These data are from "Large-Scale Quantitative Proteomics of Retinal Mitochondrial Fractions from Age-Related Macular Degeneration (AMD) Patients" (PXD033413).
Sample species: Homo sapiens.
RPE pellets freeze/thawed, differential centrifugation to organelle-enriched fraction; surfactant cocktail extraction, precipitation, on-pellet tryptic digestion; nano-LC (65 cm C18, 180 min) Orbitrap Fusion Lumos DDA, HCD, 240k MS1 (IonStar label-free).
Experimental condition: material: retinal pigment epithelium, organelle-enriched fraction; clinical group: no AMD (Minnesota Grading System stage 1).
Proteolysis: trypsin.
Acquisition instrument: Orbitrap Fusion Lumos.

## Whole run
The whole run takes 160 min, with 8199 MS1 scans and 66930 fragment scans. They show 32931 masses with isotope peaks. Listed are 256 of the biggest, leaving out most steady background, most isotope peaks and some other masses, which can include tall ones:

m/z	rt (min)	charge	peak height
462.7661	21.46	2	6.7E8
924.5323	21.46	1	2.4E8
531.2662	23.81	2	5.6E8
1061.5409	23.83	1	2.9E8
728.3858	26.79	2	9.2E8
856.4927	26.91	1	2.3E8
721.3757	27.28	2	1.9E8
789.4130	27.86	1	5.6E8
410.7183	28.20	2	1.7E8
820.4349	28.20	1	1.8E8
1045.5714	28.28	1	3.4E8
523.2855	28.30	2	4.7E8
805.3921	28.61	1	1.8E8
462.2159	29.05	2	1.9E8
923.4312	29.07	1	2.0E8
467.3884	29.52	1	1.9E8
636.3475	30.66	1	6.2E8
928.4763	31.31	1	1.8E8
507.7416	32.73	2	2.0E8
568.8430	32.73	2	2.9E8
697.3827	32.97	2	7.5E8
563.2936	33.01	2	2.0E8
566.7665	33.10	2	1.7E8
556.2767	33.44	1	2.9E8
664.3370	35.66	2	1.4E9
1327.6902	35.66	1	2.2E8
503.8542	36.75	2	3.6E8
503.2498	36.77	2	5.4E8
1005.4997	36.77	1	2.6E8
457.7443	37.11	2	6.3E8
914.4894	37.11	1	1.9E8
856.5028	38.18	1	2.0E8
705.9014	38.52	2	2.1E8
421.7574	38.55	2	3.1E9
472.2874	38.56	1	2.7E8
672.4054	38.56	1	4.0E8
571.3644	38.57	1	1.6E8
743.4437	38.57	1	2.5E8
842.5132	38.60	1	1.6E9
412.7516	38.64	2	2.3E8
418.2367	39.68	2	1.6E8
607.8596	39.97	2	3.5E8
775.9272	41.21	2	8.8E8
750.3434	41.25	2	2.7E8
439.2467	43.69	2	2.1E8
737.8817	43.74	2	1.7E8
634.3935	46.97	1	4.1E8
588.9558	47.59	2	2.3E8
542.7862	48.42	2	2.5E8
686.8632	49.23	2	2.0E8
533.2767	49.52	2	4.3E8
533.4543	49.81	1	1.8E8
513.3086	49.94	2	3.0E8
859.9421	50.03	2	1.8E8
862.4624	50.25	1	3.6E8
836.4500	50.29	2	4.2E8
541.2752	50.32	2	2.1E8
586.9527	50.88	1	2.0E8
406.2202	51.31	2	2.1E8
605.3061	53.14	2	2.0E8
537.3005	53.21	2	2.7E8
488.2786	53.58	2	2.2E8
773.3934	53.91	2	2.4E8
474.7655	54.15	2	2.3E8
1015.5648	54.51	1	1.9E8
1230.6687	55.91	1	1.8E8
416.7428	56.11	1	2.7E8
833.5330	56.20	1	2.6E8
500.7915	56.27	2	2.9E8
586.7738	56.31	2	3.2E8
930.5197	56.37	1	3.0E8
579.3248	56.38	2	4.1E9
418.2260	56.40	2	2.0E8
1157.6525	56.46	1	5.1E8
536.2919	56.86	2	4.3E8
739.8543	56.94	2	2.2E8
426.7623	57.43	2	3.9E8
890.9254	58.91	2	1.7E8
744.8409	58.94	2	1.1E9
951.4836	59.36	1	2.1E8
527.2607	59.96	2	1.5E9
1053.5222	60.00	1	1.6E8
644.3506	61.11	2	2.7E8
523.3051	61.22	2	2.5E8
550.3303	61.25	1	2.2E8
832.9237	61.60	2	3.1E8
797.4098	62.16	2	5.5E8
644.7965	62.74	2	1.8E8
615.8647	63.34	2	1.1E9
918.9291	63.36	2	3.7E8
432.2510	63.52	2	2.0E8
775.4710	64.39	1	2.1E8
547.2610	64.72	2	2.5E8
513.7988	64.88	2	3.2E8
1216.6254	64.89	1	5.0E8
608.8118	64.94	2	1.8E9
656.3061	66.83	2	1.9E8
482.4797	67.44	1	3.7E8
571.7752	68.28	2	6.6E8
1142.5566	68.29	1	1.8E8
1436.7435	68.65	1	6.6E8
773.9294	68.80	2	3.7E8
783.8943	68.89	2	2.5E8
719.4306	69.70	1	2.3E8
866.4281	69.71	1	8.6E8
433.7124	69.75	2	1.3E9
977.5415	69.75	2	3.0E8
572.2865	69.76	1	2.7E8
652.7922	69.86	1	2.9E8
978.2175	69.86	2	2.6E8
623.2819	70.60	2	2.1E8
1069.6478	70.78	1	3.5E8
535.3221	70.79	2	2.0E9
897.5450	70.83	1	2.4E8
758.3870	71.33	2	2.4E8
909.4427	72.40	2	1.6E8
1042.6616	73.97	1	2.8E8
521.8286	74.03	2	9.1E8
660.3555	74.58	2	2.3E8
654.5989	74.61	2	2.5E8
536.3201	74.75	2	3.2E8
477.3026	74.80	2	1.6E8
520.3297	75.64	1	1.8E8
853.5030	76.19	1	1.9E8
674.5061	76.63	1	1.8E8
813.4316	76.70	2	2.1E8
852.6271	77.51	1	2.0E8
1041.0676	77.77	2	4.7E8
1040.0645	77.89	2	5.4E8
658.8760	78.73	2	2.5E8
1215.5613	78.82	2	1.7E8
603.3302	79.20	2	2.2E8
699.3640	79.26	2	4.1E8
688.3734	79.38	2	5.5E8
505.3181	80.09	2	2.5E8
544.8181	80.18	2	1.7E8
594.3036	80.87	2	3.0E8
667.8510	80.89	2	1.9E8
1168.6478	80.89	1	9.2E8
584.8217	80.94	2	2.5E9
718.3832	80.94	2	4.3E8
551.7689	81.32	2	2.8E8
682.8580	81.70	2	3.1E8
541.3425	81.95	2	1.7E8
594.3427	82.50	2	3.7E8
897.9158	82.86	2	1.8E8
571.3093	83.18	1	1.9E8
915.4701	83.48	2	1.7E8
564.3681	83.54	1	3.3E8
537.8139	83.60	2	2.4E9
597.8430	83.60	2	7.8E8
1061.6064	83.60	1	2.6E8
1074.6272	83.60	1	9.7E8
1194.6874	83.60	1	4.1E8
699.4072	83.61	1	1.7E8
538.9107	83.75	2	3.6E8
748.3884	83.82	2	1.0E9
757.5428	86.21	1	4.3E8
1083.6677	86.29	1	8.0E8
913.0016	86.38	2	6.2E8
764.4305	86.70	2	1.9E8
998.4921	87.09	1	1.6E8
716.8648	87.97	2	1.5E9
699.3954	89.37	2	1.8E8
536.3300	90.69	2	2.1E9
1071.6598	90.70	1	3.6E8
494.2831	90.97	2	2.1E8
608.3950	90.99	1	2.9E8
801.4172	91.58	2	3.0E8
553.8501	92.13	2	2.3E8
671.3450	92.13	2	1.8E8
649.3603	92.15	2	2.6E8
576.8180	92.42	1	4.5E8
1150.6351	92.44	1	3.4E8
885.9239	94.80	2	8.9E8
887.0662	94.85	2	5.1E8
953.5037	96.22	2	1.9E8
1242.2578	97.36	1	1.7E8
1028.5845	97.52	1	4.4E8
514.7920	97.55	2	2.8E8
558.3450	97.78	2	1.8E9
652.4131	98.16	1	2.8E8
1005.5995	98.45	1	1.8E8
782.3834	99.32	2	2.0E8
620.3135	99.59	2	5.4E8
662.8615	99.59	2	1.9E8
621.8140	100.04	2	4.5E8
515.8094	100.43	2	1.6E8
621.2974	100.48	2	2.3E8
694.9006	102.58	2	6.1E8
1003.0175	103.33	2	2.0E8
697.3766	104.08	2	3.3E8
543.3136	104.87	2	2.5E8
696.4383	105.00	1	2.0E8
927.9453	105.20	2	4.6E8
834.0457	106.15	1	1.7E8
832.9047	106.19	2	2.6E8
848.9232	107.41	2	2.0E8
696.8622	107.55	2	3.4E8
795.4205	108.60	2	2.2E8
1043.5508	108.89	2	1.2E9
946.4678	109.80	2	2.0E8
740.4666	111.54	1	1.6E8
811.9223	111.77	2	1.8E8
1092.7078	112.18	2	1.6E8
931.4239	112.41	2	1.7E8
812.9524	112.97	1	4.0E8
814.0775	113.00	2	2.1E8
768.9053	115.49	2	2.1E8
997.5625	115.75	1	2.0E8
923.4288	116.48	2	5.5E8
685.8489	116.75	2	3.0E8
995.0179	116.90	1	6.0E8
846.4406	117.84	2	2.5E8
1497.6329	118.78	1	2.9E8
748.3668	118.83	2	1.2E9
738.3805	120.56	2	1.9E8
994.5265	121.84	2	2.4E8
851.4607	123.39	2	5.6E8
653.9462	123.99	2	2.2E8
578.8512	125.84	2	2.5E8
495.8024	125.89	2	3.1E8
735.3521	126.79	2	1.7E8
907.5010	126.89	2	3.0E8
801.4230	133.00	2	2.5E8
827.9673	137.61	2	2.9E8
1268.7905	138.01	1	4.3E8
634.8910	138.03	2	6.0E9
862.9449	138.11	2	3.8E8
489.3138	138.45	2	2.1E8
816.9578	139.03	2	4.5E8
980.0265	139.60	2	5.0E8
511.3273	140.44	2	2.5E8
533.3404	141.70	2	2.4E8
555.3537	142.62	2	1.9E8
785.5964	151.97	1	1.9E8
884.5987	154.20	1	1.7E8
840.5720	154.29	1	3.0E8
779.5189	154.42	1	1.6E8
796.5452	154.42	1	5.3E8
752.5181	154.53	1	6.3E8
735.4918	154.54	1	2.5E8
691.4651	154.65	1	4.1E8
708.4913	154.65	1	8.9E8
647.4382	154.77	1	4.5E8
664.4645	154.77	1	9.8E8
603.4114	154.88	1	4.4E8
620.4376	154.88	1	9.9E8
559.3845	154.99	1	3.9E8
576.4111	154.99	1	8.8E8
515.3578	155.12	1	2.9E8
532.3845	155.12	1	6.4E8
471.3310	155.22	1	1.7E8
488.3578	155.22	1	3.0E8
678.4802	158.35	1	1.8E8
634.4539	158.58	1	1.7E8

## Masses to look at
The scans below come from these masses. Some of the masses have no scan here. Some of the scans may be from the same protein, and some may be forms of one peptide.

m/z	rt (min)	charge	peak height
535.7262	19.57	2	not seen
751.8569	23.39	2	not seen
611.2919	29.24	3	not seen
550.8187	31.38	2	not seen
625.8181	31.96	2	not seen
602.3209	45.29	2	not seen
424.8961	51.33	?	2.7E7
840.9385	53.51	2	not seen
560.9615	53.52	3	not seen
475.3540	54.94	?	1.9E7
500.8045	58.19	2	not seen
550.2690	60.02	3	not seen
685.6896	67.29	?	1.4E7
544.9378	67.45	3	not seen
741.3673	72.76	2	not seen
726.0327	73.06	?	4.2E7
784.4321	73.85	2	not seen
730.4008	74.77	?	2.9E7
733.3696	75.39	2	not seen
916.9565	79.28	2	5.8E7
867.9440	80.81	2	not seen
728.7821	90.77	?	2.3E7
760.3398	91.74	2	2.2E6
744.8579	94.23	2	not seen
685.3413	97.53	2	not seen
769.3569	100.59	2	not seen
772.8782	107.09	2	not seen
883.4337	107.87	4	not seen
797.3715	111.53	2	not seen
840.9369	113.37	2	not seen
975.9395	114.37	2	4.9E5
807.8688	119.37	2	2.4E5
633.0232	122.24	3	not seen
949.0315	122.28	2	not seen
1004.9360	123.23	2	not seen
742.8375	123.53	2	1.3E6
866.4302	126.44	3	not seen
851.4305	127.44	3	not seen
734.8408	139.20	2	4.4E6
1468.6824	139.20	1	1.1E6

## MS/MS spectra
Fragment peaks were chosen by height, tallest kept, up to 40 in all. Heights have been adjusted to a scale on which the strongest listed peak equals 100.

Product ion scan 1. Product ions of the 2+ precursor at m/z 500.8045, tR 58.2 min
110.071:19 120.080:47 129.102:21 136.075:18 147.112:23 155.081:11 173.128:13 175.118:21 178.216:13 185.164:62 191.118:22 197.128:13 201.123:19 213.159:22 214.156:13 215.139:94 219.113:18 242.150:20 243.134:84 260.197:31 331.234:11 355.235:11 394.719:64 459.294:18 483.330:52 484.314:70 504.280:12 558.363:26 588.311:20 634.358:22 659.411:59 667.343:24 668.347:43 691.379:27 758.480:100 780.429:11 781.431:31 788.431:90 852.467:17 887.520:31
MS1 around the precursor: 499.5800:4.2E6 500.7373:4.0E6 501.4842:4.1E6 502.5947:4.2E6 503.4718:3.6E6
Match: LEVTVQALK (near certain)
Assignments: y1-H2O (129.10); y1 (147.11); a2 (215.14); b2 (243.13); y2 (260.20); y3 (331.23); y4 (459.29); y5 (558.36); y6 (659.41); y7 (758.48); y8 (887.52)

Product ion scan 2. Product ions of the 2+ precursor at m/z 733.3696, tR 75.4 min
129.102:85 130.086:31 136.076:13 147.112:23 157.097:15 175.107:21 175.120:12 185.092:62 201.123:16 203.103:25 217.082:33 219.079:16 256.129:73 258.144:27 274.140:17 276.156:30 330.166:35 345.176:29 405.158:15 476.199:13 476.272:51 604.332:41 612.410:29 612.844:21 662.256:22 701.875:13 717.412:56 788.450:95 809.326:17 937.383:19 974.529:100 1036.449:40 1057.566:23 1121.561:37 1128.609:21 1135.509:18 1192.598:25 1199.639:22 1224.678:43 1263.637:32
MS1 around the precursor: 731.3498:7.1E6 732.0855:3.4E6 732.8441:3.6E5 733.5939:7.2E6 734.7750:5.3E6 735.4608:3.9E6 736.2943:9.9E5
Match: TTAAM(ox)WALQTVEK (near certain)
Assignments: y1-H2O (129.10); y1-NH3 (130.09); y1 (147.11); a2 (175.11); b2-H2O (185.09); internal TV (201.12); b2 (203.10); internal AM(ox) (219.08); b3-H2O (256.13); y2-H2O (258.14); b3 (274.14); y2 (276.16); internal TVE (330.17); b4 (345.18); internal AM(ox)W (405.16); internal AAM(ox)W (476.20); y4 (476.27); y5 (604.33); y6 (717.41); y7 (788.45); y8 (974.53); y9-CH4SO (1057.57); y9 (1121.56); y10-CH4SO (1128.61); y10 (1192.60); y11-CH4SO (1199.64); y11 (1263.64)

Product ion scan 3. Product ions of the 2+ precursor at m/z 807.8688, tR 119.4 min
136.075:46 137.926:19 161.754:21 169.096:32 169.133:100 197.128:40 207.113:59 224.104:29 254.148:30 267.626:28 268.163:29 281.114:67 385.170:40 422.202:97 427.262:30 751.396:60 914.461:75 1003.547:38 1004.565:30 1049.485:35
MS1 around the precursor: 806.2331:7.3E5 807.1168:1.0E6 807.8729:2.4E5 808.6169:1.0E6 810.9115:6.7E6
Match: APVPTGEVYFADSFD (very likely)
Assignments: imm. Y (136.08); b2 (169.10); b3 (268.16); y2 (281.11); internal PTGE (385.17); b8 (751.40); b9 (914.46)

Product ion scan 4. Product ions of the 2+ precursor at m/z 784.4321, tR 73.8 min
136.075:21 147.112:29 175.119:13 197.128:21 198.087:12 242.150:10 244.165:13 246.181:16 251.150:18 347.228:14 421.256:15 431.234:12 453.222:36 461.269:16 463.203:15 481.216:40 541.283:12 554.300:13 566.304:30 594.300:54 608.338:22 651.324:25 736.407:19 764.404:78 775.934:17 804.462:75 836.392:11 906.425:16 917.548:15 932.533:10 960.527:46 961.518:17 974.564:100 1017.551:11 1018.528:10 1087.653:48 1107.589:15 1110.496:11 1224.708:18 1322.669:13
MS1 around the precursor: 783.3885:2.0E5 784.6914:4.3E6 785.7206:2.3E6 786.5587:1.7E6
Match: GGQTHLGLPVFNTVK (near certain)
Assignments: y1 (147.11); internal PV (197.13); y2 (246.18); internal HL (251.15); y3 (347.23); internal HLGL (421.26); b9++ (431.23); a5 (453.22); y4 (461.27); b5-H2O (463.20); b5 (481.22); b11++ (554.30); a6 (566.30); b6 (594.30); y5 (608.34); b7 (651.32); a8 (736.41); b8 (764.40); y7 (804.46); y8 (917.55); a10 (932.53); b10 (960.53); y9 (974.56); y10 (1087.65); b11 (1107.59); y11 (1224.71); b13 (1322.67)

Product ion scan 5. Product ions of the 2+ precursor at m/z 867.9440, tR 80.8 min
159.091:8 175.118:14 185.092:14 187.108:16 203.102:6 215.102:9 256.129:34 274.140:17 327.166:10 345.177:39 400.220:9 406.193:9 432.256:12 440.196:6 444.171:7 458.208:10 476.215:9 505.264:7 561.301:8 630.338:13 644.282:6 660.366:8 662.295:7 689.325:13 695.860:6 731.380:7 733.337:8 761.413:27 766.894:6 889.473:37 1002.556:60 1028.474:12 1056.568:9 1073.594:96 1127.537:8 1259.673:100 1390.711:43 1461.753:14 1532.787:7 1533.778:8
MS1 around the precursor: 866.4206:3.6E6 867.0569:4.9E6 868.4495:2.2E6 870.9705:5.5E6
Compared with scan 2, this peptide measures about 269.15 Da heavier. The peaks in common include scan 2's b2, b3 and b4. Moved by the same mass: that scan's y9 to 1390.71 (y11 here), y10 to 1461.75 (y12 here), y11 to 1532.79 (y13 here).
Match: TTAAMWALQTVEKER (near certain)
Assignments: imm. W (159.09); y1 (175.12); b2-H2O (185.09); b2 (203.10); b3-H2O (256.13); b3 (274.14); b4-H2O (327.17); b4 (345.18); y3 (432.26); b5-H2O (458.21); b5 (476.22); y4 (561.30); y10++ (630.34); b6-H2O (644.28); y5 (660.37); b6 (662.30); y11++ (695.86); y12++ (731.38); b7 (733.34); y6 (761.41); y13++ (766.89); y7 (889.47); y8 (1002.56); y9-NH3 (1056.57); y9 (1073.59); y10 (1259.67); y11 (1390.71); y12 (1461.75); y13 (1532.79); y13 M+1 (1533.78)

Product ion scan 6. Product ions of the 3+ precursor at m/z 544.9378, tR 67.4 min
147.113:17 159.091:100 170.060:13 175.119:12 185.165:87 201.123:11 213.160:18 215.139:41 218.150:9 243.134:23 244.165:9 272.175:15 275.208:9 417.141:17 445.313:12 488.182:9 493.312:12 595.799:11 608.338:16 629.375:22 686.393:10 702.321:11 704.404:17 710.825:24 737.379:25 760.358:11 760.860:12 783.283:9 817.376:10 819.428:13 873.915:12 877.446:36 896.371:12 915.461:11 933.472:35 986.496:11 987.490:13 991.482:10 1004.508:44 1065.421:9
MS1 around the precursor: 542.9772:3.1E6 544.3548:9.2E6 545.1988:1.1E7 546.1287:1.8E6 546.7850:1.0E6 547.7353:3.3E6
Match: IVDDWANDGW(ox)GLKK (likely)
Assignments: y1 (147.11); imm. W (159.09); a2 (185.17); b2 (213.16); y2 (275.21); internal DDW (417.14); y4 (445.31); y10++ (595.80); y12-NH3++ (702.32); y6 (704.40); y12++ (710.83); y13++ (760.36); y13++ M+1 (760.86); y7 (819.43); y8-H2O (915.46); y8 (933.47); y9-H2O (986.50); y9-NH3 (987.49); y9 (1004.51)

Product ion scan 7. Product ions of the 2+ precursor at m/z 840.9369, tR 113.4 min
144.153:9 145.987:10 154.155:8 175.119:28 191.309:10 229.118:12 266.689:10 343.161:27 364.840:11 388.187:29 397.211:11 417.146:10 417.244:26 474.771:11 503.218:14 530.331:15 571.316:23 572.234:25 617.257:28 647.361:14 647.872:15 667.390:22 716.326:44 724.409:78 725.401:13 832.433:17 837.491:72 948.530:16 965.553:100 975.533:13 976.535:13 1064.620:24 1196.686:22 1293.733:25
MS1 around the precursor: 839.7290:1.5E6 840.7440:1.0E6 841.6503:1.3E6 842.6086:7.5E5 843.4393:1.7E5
Match: no peptide assigned

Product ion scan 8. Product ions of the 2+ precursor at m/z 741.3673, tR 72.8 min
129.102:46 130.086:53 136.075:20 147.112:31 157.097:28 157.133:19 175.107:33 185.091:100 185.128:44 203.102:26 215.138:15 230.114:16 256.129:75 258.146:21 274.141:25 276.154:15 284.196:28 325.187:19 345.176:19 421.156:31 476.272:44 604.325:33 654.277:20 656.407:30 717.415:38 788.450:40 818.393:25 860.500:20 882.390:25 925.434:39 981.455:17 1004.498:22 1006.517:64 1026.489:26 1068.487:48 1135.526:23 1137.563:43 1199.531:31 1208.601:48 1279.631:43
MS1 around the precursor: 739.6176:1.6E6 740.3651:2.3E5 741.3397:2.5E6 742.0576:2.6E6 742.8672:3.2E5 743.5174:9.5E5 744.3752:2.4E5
Against scan 2, the neutral mass is about 16.00 Da heavier. The peaks in common include scan 2's b3, b4, y1, y2, y4, y5, y6 and y7. Shifted by that mass: scan 2's y9 to 1137.56, y10 to 1208.60, y11 to 1279.63.
Match: TTAAMW(diox)ALQTVEK (very likely)
Assignments: y1-H2O (129.10); y1-NH3 (130.09); y1 (147.11); internal AL-CO (157.13); a2 (175.11); b2-H2O (185.09); internal AL (185.13); b2 (203.10); internal QT (230.11); b3-H2O (256.13); y2-H2O (258.15); b3 (274.14); y2 (276.15); b4 (345.18); internal AMW(diox) (421.16); y4 (476.27); y5 (604.33); y6 (717.42); y7 (788.45); y8 (1006.52); y9 (1137.56); y10 (1208.60); y11 (1279.63)

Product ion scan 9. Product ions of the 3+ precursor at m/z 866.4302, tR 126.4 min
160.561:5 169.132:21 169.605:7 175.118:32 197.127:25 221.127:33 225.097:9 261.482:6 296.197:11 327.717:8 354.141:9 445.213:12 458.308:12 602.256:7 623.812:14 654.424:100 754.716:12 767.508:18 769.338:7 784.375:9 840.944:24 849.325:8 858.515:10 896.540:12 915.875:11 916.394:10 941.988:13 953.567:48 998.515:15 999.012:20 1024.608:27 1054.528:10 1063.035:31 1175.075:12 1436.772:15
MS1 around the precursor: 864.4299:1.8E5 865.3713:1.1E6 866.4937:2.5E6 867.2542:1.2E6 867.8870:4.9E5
Match: TFSHELSDFGLESTAGEIPVVAIR plus a sodium ion in place of a proton (+21.982 Da), site not determined (very likely)
Assignments: internal PV-CO (169.13); y1 (175.12); internal PV (197.13); a2 (221.13); internal SH (225.10); internal PVV (296.20); y6++ (327.72); internal SHE (354.14); y4 (458.31); b5 (602.26); y6 (654.42); y21+++ (754.72); y7 (767.51); b7-H2O (784.38); y16++ (840.94); y8 (896.54); b17++ (915.88); y18++ (941.99); y9 (953.57); y19++ (998.52); y19++ M+1 (999.01); y10 (1024.61); y20-NH3++ (1054.53); y20++ (1063.04); y22++ (1175.08)

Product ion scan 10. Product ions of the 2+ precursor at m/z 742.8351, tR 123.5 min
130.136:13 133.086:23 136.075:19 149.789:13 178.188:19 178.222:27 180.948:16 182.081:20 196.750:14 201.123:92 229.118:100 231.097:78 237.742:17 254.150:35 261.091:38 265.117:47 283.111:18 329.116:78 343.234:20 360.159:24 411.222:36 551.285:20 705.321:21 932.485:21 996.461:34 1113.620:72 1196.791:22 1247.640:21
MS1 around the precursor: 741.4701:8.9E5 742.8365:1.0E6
Match: DLMEPALESAVM(ox)Y (very likely)
Assignments: imm. Y (136.08); y1 (182.08); a2 (201.12); b2 (229.12); y2-CH4SO (265.12); y2 (329.12); b3 (360.16); internal EPAL (411.22); y9 (996.46)

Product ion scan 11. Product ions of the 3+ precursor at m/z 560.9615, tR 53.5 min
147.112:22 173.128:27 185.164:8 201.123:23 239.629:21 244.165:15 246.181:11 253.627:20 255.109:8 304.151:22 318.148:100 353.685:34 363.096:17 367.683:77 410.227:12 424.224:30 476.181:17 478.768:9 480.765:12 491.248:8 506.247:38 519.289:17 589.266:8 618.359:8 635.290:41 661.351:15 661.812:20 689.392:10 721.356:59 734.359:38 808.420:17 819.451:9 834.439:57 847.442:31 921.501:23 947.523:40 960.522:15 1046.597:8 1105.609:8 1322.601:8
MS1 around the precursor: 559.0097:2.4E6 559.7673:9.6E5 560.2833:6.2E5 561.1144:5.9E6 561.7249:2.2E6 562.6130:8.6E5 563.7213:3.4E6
Match: DRPHEVLLC(cam)SDLVK (near certain)
Assignments: y1 (147.11); y2 (246.18); b4++ (253.63); b2-NH3 (255.11); b5++ (318.15); internal C(cam)SD (363.10); b6++ (367.68); b7++ (424.22); internal LC(cam)SD (476.18); b8++ (480.77); b4 (506.25); b5 (635.29); b11++ (661.81); y6 (721.36); b6 (734.36); a7 (819.45); y7 (834.44); b7 (847.44); y8 (947.52); b8 (960.52); y9 (1046.60)

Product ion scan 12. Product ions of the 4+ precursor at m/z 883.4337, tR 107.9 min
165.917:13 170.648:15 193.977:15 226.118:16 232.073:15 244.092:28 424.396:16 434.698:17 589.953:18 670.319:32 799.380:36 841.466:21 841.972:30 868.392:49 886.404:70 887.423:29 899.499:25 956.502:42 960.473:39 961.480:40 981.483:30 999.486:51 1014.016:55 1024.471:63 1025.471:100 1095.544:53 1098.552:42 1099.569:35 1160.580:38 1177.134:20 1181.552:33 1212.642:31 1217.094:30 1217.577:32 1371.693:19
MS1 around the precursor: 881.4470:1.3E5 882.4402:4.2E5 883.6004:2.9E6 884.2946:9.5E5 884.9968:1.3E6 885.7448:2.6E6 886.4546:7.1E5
Match: FAHTNVESLVNEYDDN(deam)GEGIILFRPSHLTNK (likely); alternatively FAHTNVESLVNEYDDNGEGIILFRPSHLTN(deam)K (long shot)
Assignments for the first candidate: internal NE (244.09); b8-H2O++ (434.70); b6 (670.32); b7 (799.38); y15++ (841.47); y15++ M+1 (841.97); b8-H2O (868.39); b8 (886.40); y17++ (956.50); b9-H2O (981.48); b9 (999.49); y18++ (1014.02); y19++ (1095.54); b10 (1098.55); y21++ (1217.09)

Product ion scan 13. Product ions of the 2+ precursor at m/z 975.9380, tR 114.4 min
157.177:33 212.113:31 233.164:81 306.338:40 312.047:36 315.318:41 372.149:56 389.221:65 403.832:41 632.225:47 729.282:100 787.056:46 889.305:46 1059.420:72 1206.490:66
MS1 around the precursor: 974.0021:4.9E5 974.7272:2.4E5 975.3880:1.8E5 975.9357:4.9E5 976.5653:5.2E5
Match: FIQENIFGIC(cam)PHMTED (very likely)
Assignments: a2 (233.16); internal QEN (372.15); b3 (389.22); y5 (632.23); y6 (729.28); y7 (889.31); y9 (1059.42); y10 (1206.49)

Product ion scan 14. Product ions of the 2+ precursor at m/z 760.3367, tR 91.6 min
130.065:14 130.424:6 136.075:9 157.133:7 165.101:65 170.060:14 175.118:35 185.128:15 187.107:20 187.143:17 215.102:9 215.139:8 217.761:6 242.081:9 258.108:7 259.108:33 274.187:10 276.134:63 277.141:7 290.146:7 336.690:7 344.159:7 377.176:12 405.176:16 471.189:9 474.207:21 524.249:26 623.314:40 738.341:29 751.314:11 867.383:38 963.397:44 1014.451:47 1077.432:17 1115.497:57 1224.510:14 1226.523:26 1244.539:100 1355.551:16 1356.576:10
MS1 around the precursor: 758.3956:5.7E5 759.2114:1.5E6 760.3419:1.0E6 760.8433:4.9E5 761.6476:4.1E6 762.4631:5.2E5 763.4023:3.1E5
Match: FQETFEDVFSDR (near certain)
Assignments: y1 (175.12); internal DV-CO (187.11); internal DV (215.10); internal QE (258.11); b2-NH3 (259.11); b2 (276.13); y2 (290.15); y3 (377.18); b3 (405.18); y4 (524.25); y5 (623.31); y6 (738.34); y7 (867.38); y8 (1014.45); y9 (1115.50); y10-H2O (1226.52); y10 (1244.54)

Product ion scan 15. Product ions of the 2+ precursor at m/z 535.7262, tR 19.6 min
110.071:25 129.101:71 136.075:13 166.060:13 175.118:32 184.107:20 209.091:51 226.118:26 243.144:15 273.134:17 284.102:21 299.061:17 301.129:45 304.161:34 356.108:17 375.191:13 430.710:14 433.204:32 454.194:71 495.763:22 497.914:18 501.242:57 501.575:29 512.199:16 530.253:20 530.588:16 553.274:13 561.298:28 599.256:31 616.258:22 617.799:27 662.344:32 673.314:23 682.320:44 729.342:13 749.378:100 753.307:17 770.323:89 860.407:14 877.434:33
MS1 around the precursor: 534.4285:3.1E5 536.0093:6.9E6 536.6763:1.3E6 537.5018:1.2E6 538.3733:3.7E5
Match: HYGNYTC(cam)R (likely); alternatively YHGNYTC(cam)R (long shot)
Assignments for the first candidate: imm. H (110.07); imm. Y (136.08); y1 (175.12); a2 (273.13); b2 (301.13); y4 (599.26); y6-NH3 (753.31); y6 (770.32)
Another precursor seems to contribute: NKEEDLQSTKEER [z=3] - b2 (243.14); y2 (304.16); y3 (433.20); y4 (561.30); b5 (616.26); y5 (662.34); b6 (729.34); y6 (749.38); y7 (877.43)

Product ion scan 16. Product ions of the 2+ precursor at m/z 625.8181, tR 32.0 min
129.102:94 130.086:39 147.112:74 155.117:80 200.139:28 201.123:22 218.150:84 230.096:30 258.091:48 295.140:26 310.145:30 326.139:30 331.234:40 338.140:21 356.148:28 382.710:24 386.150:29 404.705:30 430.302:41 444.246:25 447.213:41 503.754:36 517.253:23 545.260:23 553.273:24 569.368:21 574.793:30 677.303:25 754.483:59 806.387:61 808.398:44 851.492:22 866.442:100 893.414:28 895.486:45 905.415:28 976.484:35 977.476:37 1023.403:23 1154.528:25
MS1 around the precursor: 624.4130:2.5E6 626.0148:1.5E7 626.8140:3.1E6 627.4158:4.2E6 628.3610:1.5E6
Match: LSKDPNIVIAK plus an iron(III) ion in place of three protons (+52.911 Da), site not determined (very likely)
Assignments: y1-H2O (129.10); y1-NH3 (130.09); y1 (147.11); y2-H2O (200.14); b2 (201.12); y2 (218.15); y3 (331.23); y4 (430.30); b9++ (517.25); y7 (754.48)

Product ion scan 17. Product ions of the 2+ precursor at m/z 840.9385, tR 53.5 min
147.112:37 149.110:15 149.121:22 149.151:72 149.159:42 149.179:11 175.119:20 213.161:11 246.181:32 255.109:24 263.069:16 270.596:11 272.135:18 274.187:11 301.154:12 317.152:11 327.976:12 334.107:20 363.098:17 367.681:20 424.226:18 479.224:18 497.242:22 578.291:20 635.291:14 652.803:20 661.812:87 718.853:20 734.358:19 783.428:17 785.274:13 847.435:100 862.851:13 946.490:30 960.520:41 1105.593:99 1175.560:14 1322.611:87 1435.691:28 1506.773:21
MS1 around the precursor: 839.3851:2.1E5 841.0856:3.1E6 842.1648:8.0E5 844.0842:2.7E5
The same neutral mass as scan 11, in a different charge state and at about the same time. Recurring here: scan 11's b5, b6, b7, b7++, b8, b11++, y1 and y2.
Match: DRPHEVLLC(cam)SDLVK (near certain)
Assignments: y1 (147.11); internal VL (213.16); y2 (246.18); b2-NH3 (255.11); b2 (272.14); internal C(cam)SD (363.10); b7++ (424.23); b5 (635.29); b11-H2O++ (652.80); b11++ (661.81); b6 (734.36); y13++ (783.43); b7 (847.44); b8 (960.52); b11 (1322.61); b12 (1435.69)

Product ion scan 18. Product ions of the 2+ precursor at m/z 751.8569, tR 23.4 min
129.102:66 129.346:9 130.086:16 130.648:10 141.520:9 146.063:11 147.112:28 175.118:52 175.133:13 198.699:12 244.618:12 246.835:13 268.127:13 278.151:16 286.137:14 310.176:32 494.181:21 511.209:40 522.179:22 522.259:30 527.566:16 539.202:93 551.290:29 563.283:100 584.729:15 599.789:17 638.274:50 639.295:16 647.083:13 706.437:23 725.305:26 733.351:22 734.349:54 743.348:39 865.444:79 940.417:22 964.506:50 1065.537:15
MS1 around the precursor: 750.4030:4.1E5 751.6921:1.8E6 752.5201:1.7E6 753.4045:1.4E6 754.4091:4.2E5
Match: (ac)-MNNHVSSKPSTMK (near certain)
Assignments: y1-H2O (129.10); y1-NH3 (130.09); a1 (146.06); y1 (147.11); internal PST-H2O (268.13); y2 (278.15); internal PST (286.14); a4 (511.21); b4-NH3 (522.18); b4 (539.20); y10++ (551.29); y5 (563.28); y11-NH3++ (599.79); b5 (638.27); b6 (725.31); precursor-NH3++ (743.35); y8 (865.44); b8 (940.42); y9 (964.51)

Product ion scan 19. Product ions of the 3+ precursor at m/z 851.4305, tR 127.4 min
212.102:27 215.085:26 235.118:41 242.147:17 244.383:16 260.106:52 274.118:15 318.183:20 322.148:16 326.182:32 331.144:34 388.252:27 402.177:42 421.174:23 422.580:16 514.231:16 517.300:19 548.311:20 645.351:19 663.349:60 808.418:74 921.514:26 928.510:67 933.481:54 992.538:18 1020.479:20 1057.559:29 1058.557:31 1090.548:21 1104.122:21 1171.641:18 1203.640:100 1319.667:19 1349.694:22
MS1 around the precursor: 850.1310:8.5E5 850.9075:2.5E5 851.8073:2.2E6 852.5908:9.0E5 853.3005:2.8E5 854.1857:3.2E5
Match: AGMAAVADPHSLLDPNAIYQELQK (very likely)
Assignments: internal PN (212.10); internal PH (235.12); internal LQ (242.15); b3 (260.11); internal PHS (322.15); b4 (331.14); y3 (388.25); b5 (402.18); internal YQE (421.17); y4 (517.30); y5 (645.35); internal PHSLLD (663.35); y6 (808.42); y7 (921.51); y16++ (933.48); y8 (992.54); y10 (1203.64)

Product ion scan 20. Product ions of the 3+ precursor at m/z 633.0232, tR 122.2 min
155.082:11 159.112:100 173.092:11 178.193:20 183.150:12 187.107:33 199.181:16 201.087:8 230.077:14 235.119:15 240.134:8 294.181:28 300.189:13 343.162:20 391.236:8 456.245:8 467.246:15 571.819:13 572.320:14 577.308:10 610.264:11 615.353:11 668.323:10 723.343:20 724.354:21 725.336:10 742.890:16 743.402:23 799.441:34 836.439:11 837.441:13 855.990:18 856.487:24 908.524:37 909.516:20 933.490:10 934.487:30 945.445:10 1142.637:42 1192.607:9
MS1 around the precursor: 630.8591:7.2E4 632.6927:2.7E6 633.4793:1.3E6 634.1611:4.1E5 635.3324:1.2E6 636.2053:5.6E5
Match: SVILDNLPHPYAIAVFK (very likely)
Assignments: a2 (159.11); b2 (187.11); internal DN (230.08); internal PH (235.12); y2 (294.18); b3 (300.19); internal LDN (343.16); internal ILDN (456.25); y10++ (571.82); y10++ M+1 (572.32); internal PYAIAV (615.35); y13++ (742.89); y14++ (799.44); y15++ (855.99); y15++ M+1 (856.49); y8 (908.52); y10 (1142.64)

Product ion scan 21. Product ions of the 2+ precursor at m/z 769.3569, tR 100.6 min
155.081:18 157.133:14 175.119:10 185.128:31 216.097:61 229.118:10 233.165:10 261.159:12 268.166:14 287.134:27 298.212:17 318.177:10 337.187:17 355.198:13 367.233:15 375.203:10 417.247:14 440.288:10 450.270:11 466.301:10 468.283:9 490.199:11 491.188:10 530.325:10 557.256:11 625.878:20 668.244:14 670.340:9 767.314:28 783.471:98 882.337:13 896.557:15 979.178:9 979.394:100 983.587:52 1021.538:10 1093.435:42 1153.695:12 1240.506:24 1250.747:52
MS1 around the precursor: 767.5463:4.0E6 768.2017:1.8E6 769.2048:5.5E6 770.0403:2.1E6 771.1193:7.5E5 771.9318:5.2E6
Match: LALFNPDVC(cam)W(diox)DR (very likely)
Assignments: a2 (157.13); y1 (175.12); b2 (185.13); b3 (298.21); internal LFN (375.20); y7++ (490.20); y3-NH3 (491.19); y4 (668.24); y5 (767.31); y6 (882.34); y7 (979.39); y8 (1093.44); y9 (1240.51)

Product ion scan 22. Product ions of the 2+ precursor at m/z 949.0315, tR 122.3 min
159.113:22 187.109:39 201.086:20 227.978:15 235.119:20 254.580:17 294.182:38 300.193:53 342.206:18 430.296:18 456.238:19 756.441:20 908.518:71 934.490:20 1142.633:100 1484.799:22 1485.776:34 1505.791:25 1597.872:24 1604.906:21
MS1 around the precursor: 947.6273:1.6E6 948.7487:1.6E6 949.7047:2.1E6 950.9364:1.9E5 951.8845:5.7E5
Same neutral mass as scan 20, in a different charge state and at about the same time. Shared peaks include scan 20's b2, b3, y2, y8 and y10.
Match: SVILDNLPHPYAIAVFK (very likely)
Assignments: a2 (159.11); b2 (187.11); internal PH (235.12); y2 (294.18); b3 (300.19); internal ILD (342.21); y8 (908.52); y10 (1142.63); y13 (1484.80); y14 (1597.87)

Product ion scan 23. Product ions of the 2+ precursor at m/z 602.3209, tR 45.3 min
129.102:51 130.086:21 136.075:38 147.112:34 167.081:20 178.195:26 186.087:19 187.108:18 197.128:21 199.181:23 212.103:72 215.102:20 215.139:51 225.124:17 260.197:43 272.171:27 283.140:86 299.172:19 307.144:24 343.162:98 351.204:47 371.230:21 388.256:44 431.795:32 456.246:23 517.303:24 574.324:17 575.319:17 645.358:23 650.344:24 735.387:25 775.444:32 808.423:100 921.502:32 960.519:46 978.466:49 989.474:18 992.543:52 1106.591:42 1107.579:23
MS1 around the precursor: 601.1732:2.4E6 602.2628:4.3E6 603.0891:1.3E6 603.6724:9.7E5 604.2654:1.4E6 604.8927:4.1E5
Relative to scan 19, the neutral mass is about 1348.64 Da lighter. Shared peaks include that scan's y3, y4, y5, y6, y7 and y8.
Match: PNAIYQELQK (very likely)
Assignments: y1-H2O (129.10); y1-NH3 (130.09); imm. Y (136.08); y1 (147.11); internal NA (186.09); b2 (212.10); b3 (283.14); internal NAI (299.17); y3-NH3 (371.23); y3 (388.26); y4 (517.30); y5 (645.36); y6 (808.42); y7 (921.50); y8 (992.54); y9 (1106.59)

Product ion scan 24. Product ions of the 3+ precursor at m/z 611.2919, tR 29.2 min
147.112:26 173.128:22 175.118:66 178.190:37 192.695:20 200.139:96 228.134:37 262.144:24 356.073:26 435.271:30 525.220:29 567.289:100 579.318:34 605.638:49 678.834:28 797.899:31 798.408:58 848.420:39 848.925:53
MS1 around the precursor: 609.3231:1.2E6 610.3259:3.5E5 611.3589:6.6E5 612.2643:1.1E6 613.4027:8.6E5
Match: none found

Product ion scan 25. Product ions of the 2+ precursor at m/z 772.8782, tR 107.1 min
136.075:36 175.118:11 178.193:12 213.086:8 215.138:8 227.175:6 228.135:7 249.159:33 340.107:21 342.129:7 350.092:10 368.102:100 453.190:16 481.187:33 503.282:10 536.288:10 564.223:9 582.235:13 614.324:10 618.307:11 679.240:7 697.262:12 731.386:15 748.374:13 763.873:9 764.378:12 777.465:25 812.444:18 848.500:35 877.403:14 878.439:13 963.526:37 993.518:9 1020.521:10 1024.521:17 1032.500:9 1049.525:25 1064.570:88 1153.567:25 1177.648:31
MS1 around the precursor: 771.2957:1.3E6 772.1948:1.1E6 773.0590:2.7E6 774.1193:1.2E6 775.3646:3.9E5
Match: C(pyrocam)SHLTDAGFTLLAR (toss-up)
Assignments: y1 (175.12); internal LT (215.14); internal LL (227.18); a3 (340.11); b3-H2O (350.09); b3 (368.10); a4 (453.19); b4 (481.19); b5-H2O (564.22); b5 (582.24); b6 (697.26); precursor-H2O++ (763.87); precursor-H2O++ M+1 (764.38); y7 (777.47); y8 (848.50); y9 (963.53); y10 (1064.57); y11 (1177.65)

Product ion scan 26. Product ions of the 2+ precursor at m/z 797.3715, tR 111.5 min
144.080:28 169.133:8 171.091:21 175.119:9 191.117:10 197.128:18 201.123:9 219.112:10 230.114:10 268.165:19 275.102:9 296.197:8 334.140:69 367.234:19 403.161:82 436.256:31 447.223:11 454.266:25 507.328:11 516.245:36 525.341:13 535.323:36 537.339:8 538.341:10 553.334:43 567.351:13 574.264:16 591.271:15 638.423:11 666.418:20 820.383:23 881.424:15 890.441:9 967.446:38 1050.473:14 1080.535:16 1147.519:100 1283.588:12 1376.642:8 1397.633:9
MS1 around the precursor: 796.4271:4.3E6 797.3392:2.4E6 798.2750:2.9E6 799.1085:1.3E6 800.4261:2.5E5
Match: FADLPC(cam)ELQDMVR (near certain)
Assignments: y1 (175.12); a2 (191.12); b2 (219.11); b3 (334.14); b4 (447.22); y9++ (574.26); y7 (890.44); y8 (1050.47); y9 (1147.52)

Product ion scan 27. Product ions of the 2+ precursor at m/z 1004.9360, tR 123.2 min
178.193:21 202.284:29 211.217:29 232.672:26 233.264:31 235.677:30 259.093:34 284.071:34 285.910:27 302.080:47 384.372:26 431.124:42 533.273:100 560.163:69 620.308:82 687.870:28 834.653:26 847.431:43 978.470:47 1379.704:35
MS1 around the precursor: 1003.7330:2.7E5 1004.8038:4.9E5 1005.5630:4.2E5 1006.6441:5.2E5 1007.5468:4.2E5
Match: C(pyrocam)SAEEATEGLMNLSPSAMK (toss-up)
Assignments: internal EE (259.09); b3-H2O (284.07); b3 (302.08); b4 (431.12); y5 (533.27); b5 (560.16); y6 (620.31); y8 (847.43); y9 (978.47)

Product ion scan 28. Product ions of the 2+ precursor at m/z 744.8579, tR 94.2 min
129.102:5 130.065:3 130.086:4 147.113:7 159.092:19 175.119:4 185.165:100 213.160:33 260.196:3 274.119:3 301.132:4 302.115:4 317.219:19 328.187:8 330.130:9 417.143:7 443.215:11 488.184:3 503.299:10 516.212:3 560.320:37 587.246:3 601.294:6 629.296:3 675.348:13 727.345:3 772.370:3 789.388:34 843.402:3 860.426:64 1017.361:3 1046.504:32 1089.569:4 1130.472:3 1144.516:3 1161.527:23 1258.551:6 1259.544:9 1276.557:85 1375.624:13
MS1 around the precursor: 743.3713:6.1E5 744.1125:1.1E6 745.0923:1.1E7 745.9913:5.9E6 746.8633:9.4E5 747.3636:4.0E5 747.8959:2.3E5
Match: IVDDWANDGWGLK (near certain)
Assignments: y1-H2O (129.10); y1-NH3 (130.09); y1 (147.11); imm. W (159.09); a2 (185.17); b2 (213.16); y2 (260.20); internal DW-CO (274.12); internal GWG (301.13); internal DW (302.12); y3 (317.22); b3 (328.19); internal VDD (330.13); internal DDW (417.14); b4 (443.22); y4 (503.30); internal VDDW (516.21); y5 (560.32); a5 (601.29); b5 (629.30); y6 (675.35); y7-NH3 (772.37); y7 (789.39); y8-NH3 (843.40); y8 (860.43); y9 (1046.50); y10-NH3 (1144.52); y10 (1161.53); y11-H2O (1258.55); y11-NH3 (1259.54); y11 (1276.56); y12 (1375.62)

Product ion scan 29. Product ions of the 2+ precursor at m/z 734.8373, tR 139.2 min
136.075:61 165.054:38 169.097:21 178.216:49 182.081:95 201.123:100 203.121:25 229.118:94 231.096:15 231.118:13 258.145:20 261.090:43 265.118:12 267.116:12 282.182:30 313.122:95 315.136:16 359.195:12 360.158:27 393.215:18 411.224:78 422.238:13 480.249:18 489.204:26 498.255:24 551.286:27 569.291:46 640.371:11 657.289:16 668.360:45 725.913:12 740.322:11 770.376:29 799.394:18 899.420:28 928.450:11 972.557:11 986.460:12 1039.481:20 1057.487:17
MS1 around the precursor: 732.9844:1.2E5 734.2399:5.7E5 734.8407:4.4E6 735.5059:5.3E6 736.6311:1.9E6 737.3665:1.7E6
Relative to scan 10, this peptide measures about 16.00 Da lighter. The peaks in common include scan 10's b2, b3 and y1. Shifted by that mass: that scan's y2 to 313.12.
Match: DLMEPALESAVMY (near certain)
Assignments: imm. Y (136.08); internal PA (169.10); y1 (182.08); a2 (201.12); internal VM-CO (203.12); b2 (229.12); internal VM (231.12); internal SAV (258.15); internal ME (261.09); internal PAL (282.18); y2 (313.12); b3 (360.16); internal EPAL (411.22); b4 (489.20); internal PALES (498.26); internal PALESA (569.29); b6 (657.29); b7 (770.38); b8 (899.42); b9 (986.46); b10-H2O (1039.48); b10 (1057.49)

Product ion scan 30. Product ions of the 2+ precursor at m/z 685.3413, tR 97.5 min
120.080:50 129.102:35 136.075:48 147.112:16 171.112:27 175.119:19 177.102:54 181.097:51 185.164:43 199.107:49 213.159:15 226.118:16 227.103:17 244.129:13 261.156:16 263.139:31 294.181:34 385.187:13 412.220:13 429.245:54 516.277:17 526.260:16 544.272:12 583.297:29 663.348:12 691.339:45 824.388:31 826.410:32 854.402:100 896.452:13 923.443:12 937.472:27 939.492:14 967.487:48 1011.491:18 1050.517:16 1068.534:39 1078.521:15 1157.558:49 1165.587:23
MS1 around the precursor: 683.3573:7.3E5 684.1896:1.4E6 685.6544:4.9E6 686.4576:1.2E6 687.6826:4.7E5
Match: GFPTIYFS(fo)PANK (very likely)
Assignments: imm. F (120.08); y1-H2O (129.10); imm. Y (136.08); y1 (147.11); internal PT-CO (171.11); a2 (177.10); internal PT-H2O (181.10); internal PT (199.11); y2-NH3 (244.13); y2 (261.16); b4-H2O (385.19); y4-NH3 (412.22); y4 (429.25); b5 (516.28); y5-H2O (526.26); y5 (544.27); y10++ (583.30); y6 (691.34); b7 (826.41); y7 (854.40); y8 (967.49); y9-H2O (1050.52); y9 (1068.53); y10 (1165.59)

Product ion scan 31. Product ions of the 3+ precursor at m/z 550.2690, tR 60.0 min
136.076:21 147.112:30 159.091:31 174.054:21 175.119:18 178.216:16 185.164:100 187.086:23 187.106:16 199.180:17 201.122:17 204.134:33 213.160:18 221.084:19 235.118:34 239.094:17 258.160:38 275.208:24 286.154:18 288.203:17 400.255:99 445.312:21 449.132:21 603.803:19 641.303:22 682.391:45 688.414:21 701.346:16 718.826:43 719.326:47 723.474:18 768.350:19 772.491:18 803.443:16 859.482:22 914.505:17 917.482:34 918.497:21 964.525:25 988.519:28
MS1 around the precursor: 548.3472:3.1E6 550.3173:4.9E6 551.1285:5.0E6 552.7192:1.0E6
Match: IVDDW(diox)ANDGWGLKK (very likely)
Assignments: y1 (147.11); imm. W (159.09); a2 (185.16); b2 (213.16); y2 (275.21); y4 (445.31); internal DDW(diox) (449.13); y10++ (603.80); y6 (688.41); y12++ (718.83); y12++ M+1 (719.33); y13++ (768.35); y7 (803.44); y8 (917.48); y9 (988.52)

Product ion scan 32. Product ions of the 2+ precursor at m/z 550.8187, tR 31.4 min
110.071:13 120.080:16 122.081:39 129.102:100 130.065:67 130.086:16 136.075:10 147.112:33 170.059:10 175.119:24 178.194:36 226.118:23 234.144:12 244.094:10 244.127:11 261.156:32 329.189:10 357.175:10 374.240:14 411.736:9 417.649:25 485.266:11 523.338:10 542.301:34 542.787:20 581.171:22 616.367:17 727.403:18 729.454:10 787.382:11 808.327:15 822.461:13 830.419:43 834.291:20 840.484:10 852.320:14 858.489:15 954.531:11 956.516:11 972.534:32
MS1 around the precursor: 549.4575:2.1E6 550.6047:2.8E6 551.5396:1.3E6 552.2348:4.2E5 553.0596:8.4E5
Match: KINEIELNK (long shot); alternatively KINEIENLK (long shot); alternatively KNIEIENLK (long shot)
Assignments for the first candidate: y1-H2O (129.10); y1-NH3 (130.09); y1 (147.11); y2-NH3 (244.13); y2 (261.16); internal INE (357.18); y3 (374.24); b7-H2O++ (411.74); b4 (485.27); precursor-NH3++ (542.30); y5 (616.37); b6 (727.40); b7 (840.48); b8 (954.53); y8 (972.53)

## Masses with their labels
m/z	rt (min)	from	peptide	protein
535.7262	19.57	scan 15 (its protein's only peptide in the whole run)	HYGNYTC(cam)R (uncertain)	IGLON5, if the peptide is right (rests on one peptide)
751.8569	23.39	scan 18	(ac)-MNNHVSSKPSTMK	ACSL3
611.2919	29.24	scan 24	no label	-
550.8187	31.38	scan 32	KINEIELNK (only a guess)	-
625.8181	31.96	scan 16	LSKDPNIVIAK plus an iron(III) ion in place of three protons (+52.911 Da), site not determined	PDIA3
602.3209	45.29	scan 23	PNAIYQELQK	SLC27A1
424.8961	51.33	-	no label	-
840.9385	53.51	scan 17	DRPHEVLLC(cam)SDLVK	CHCHD6
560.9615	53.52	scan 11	DRPHEVLLC(cam)SDLVK	CHCHD6
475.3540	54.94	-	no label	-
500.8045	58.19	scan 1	LEVTVQALK	MYH14
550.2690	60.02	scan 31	IVDDW(diox)ANDGWGLKK	CANX
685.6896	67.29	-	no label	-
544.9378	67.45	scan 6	IVDDWANDGW(ox)GLKK (uncertain)	CANX, if the peptide is right
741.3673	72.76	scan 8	TTAAMW(diox)ALQTVEK	TMEM205
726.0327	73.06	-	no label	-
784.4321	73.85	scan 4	GGQTHLGLPVFNTVK	SUCLG1
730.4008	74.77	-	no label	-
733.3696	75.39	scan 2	TTAAM(ox)WALQTVEK	TMEM205
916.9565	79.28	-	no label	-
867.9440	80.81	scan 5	TTAAMWALQTVEKER	TMEM205
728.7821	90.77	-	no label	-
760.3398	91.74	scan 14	FQETFEDVFSDR	ACP5
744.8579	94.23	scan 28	IVDDWANDGWGLK	CANX
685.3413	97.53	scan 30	GFPTIYFS(fo)PANK	PDIA3
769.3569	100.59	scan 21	LALFNPDVC(cam)W(diox)DR	NDUFA4
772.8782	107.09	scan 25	C(pyrocam)SHLTDAGFTLLAR (only a guess)	FBXL2, if the peptide is right
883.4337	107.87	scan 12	FAHTNVESLVNEYDDN(deam)GEGIILFRPSHLTNK (site uncertain)	PDIA3
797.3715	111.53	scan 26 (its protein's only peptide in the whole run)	FADLPC(cam)ELQDMVR	TJAP1 (rests on one peptide)
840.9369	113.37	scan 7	no label	-
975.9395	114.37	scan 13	FIQENIFGIC(cam)PHMTED	PDIA3
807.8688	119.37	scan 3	APVPTGEVYFADSFD	CANX
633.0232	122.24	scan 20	SVILDNLPHPYAIAVFK	SORL1
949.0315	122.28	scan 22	SVILDNLPHPYAIAVFK	SORL1
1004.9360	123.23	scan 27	C(pyrocam)SAEEATEGLMNLSPSAMK (only a guess)	PHKA1, if the peptide is right
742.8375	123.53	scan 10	DLMEPALESAVM(ox)Y	MYRIP
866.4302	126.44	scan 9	TFSHELSDFGLESTAGEIPVVAIR and a sodium ion in place of a proton (+21.982 Da), position not fixed by the fragments	PDIA3
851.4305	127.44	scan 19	AGMAAVADPHSLLDPNAIYQELQK	SLC27A1
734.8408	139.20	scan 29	DLMEPALESAVMY	MYRIP
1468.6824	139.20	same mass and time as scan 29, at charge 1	DLMEPALESAVMY	MYRIP

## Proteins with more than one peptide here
- Scans 2, 5 and 8: 2 peptides of Transmembrane protein 205 (TMEM205, Q6UW68). These scans cover residues 110-124 of its 189 residues.
- Scans 3, 28 and 31: 3 peptides of Calnexin (CANX, P27824). These scans cover residues 62-76 and 446-459 of its 592 residues. Scan 6 may belong here too.
- Scans 9, 12, 13, 16 and 30: 5 peptides of Protein disulfide-isomerase A3 (PDIA3, P30101). These scans cover residues 184-214, 235-250, 306-329, 423-433 and 449-460 of its 505 residues.
- Scans 19 and 23: 2 peptides of Long-chain fatty acid transport protein 1 (SLC27A1, Q6PCB7). These scans cover residues 551-574 of its 646 residues.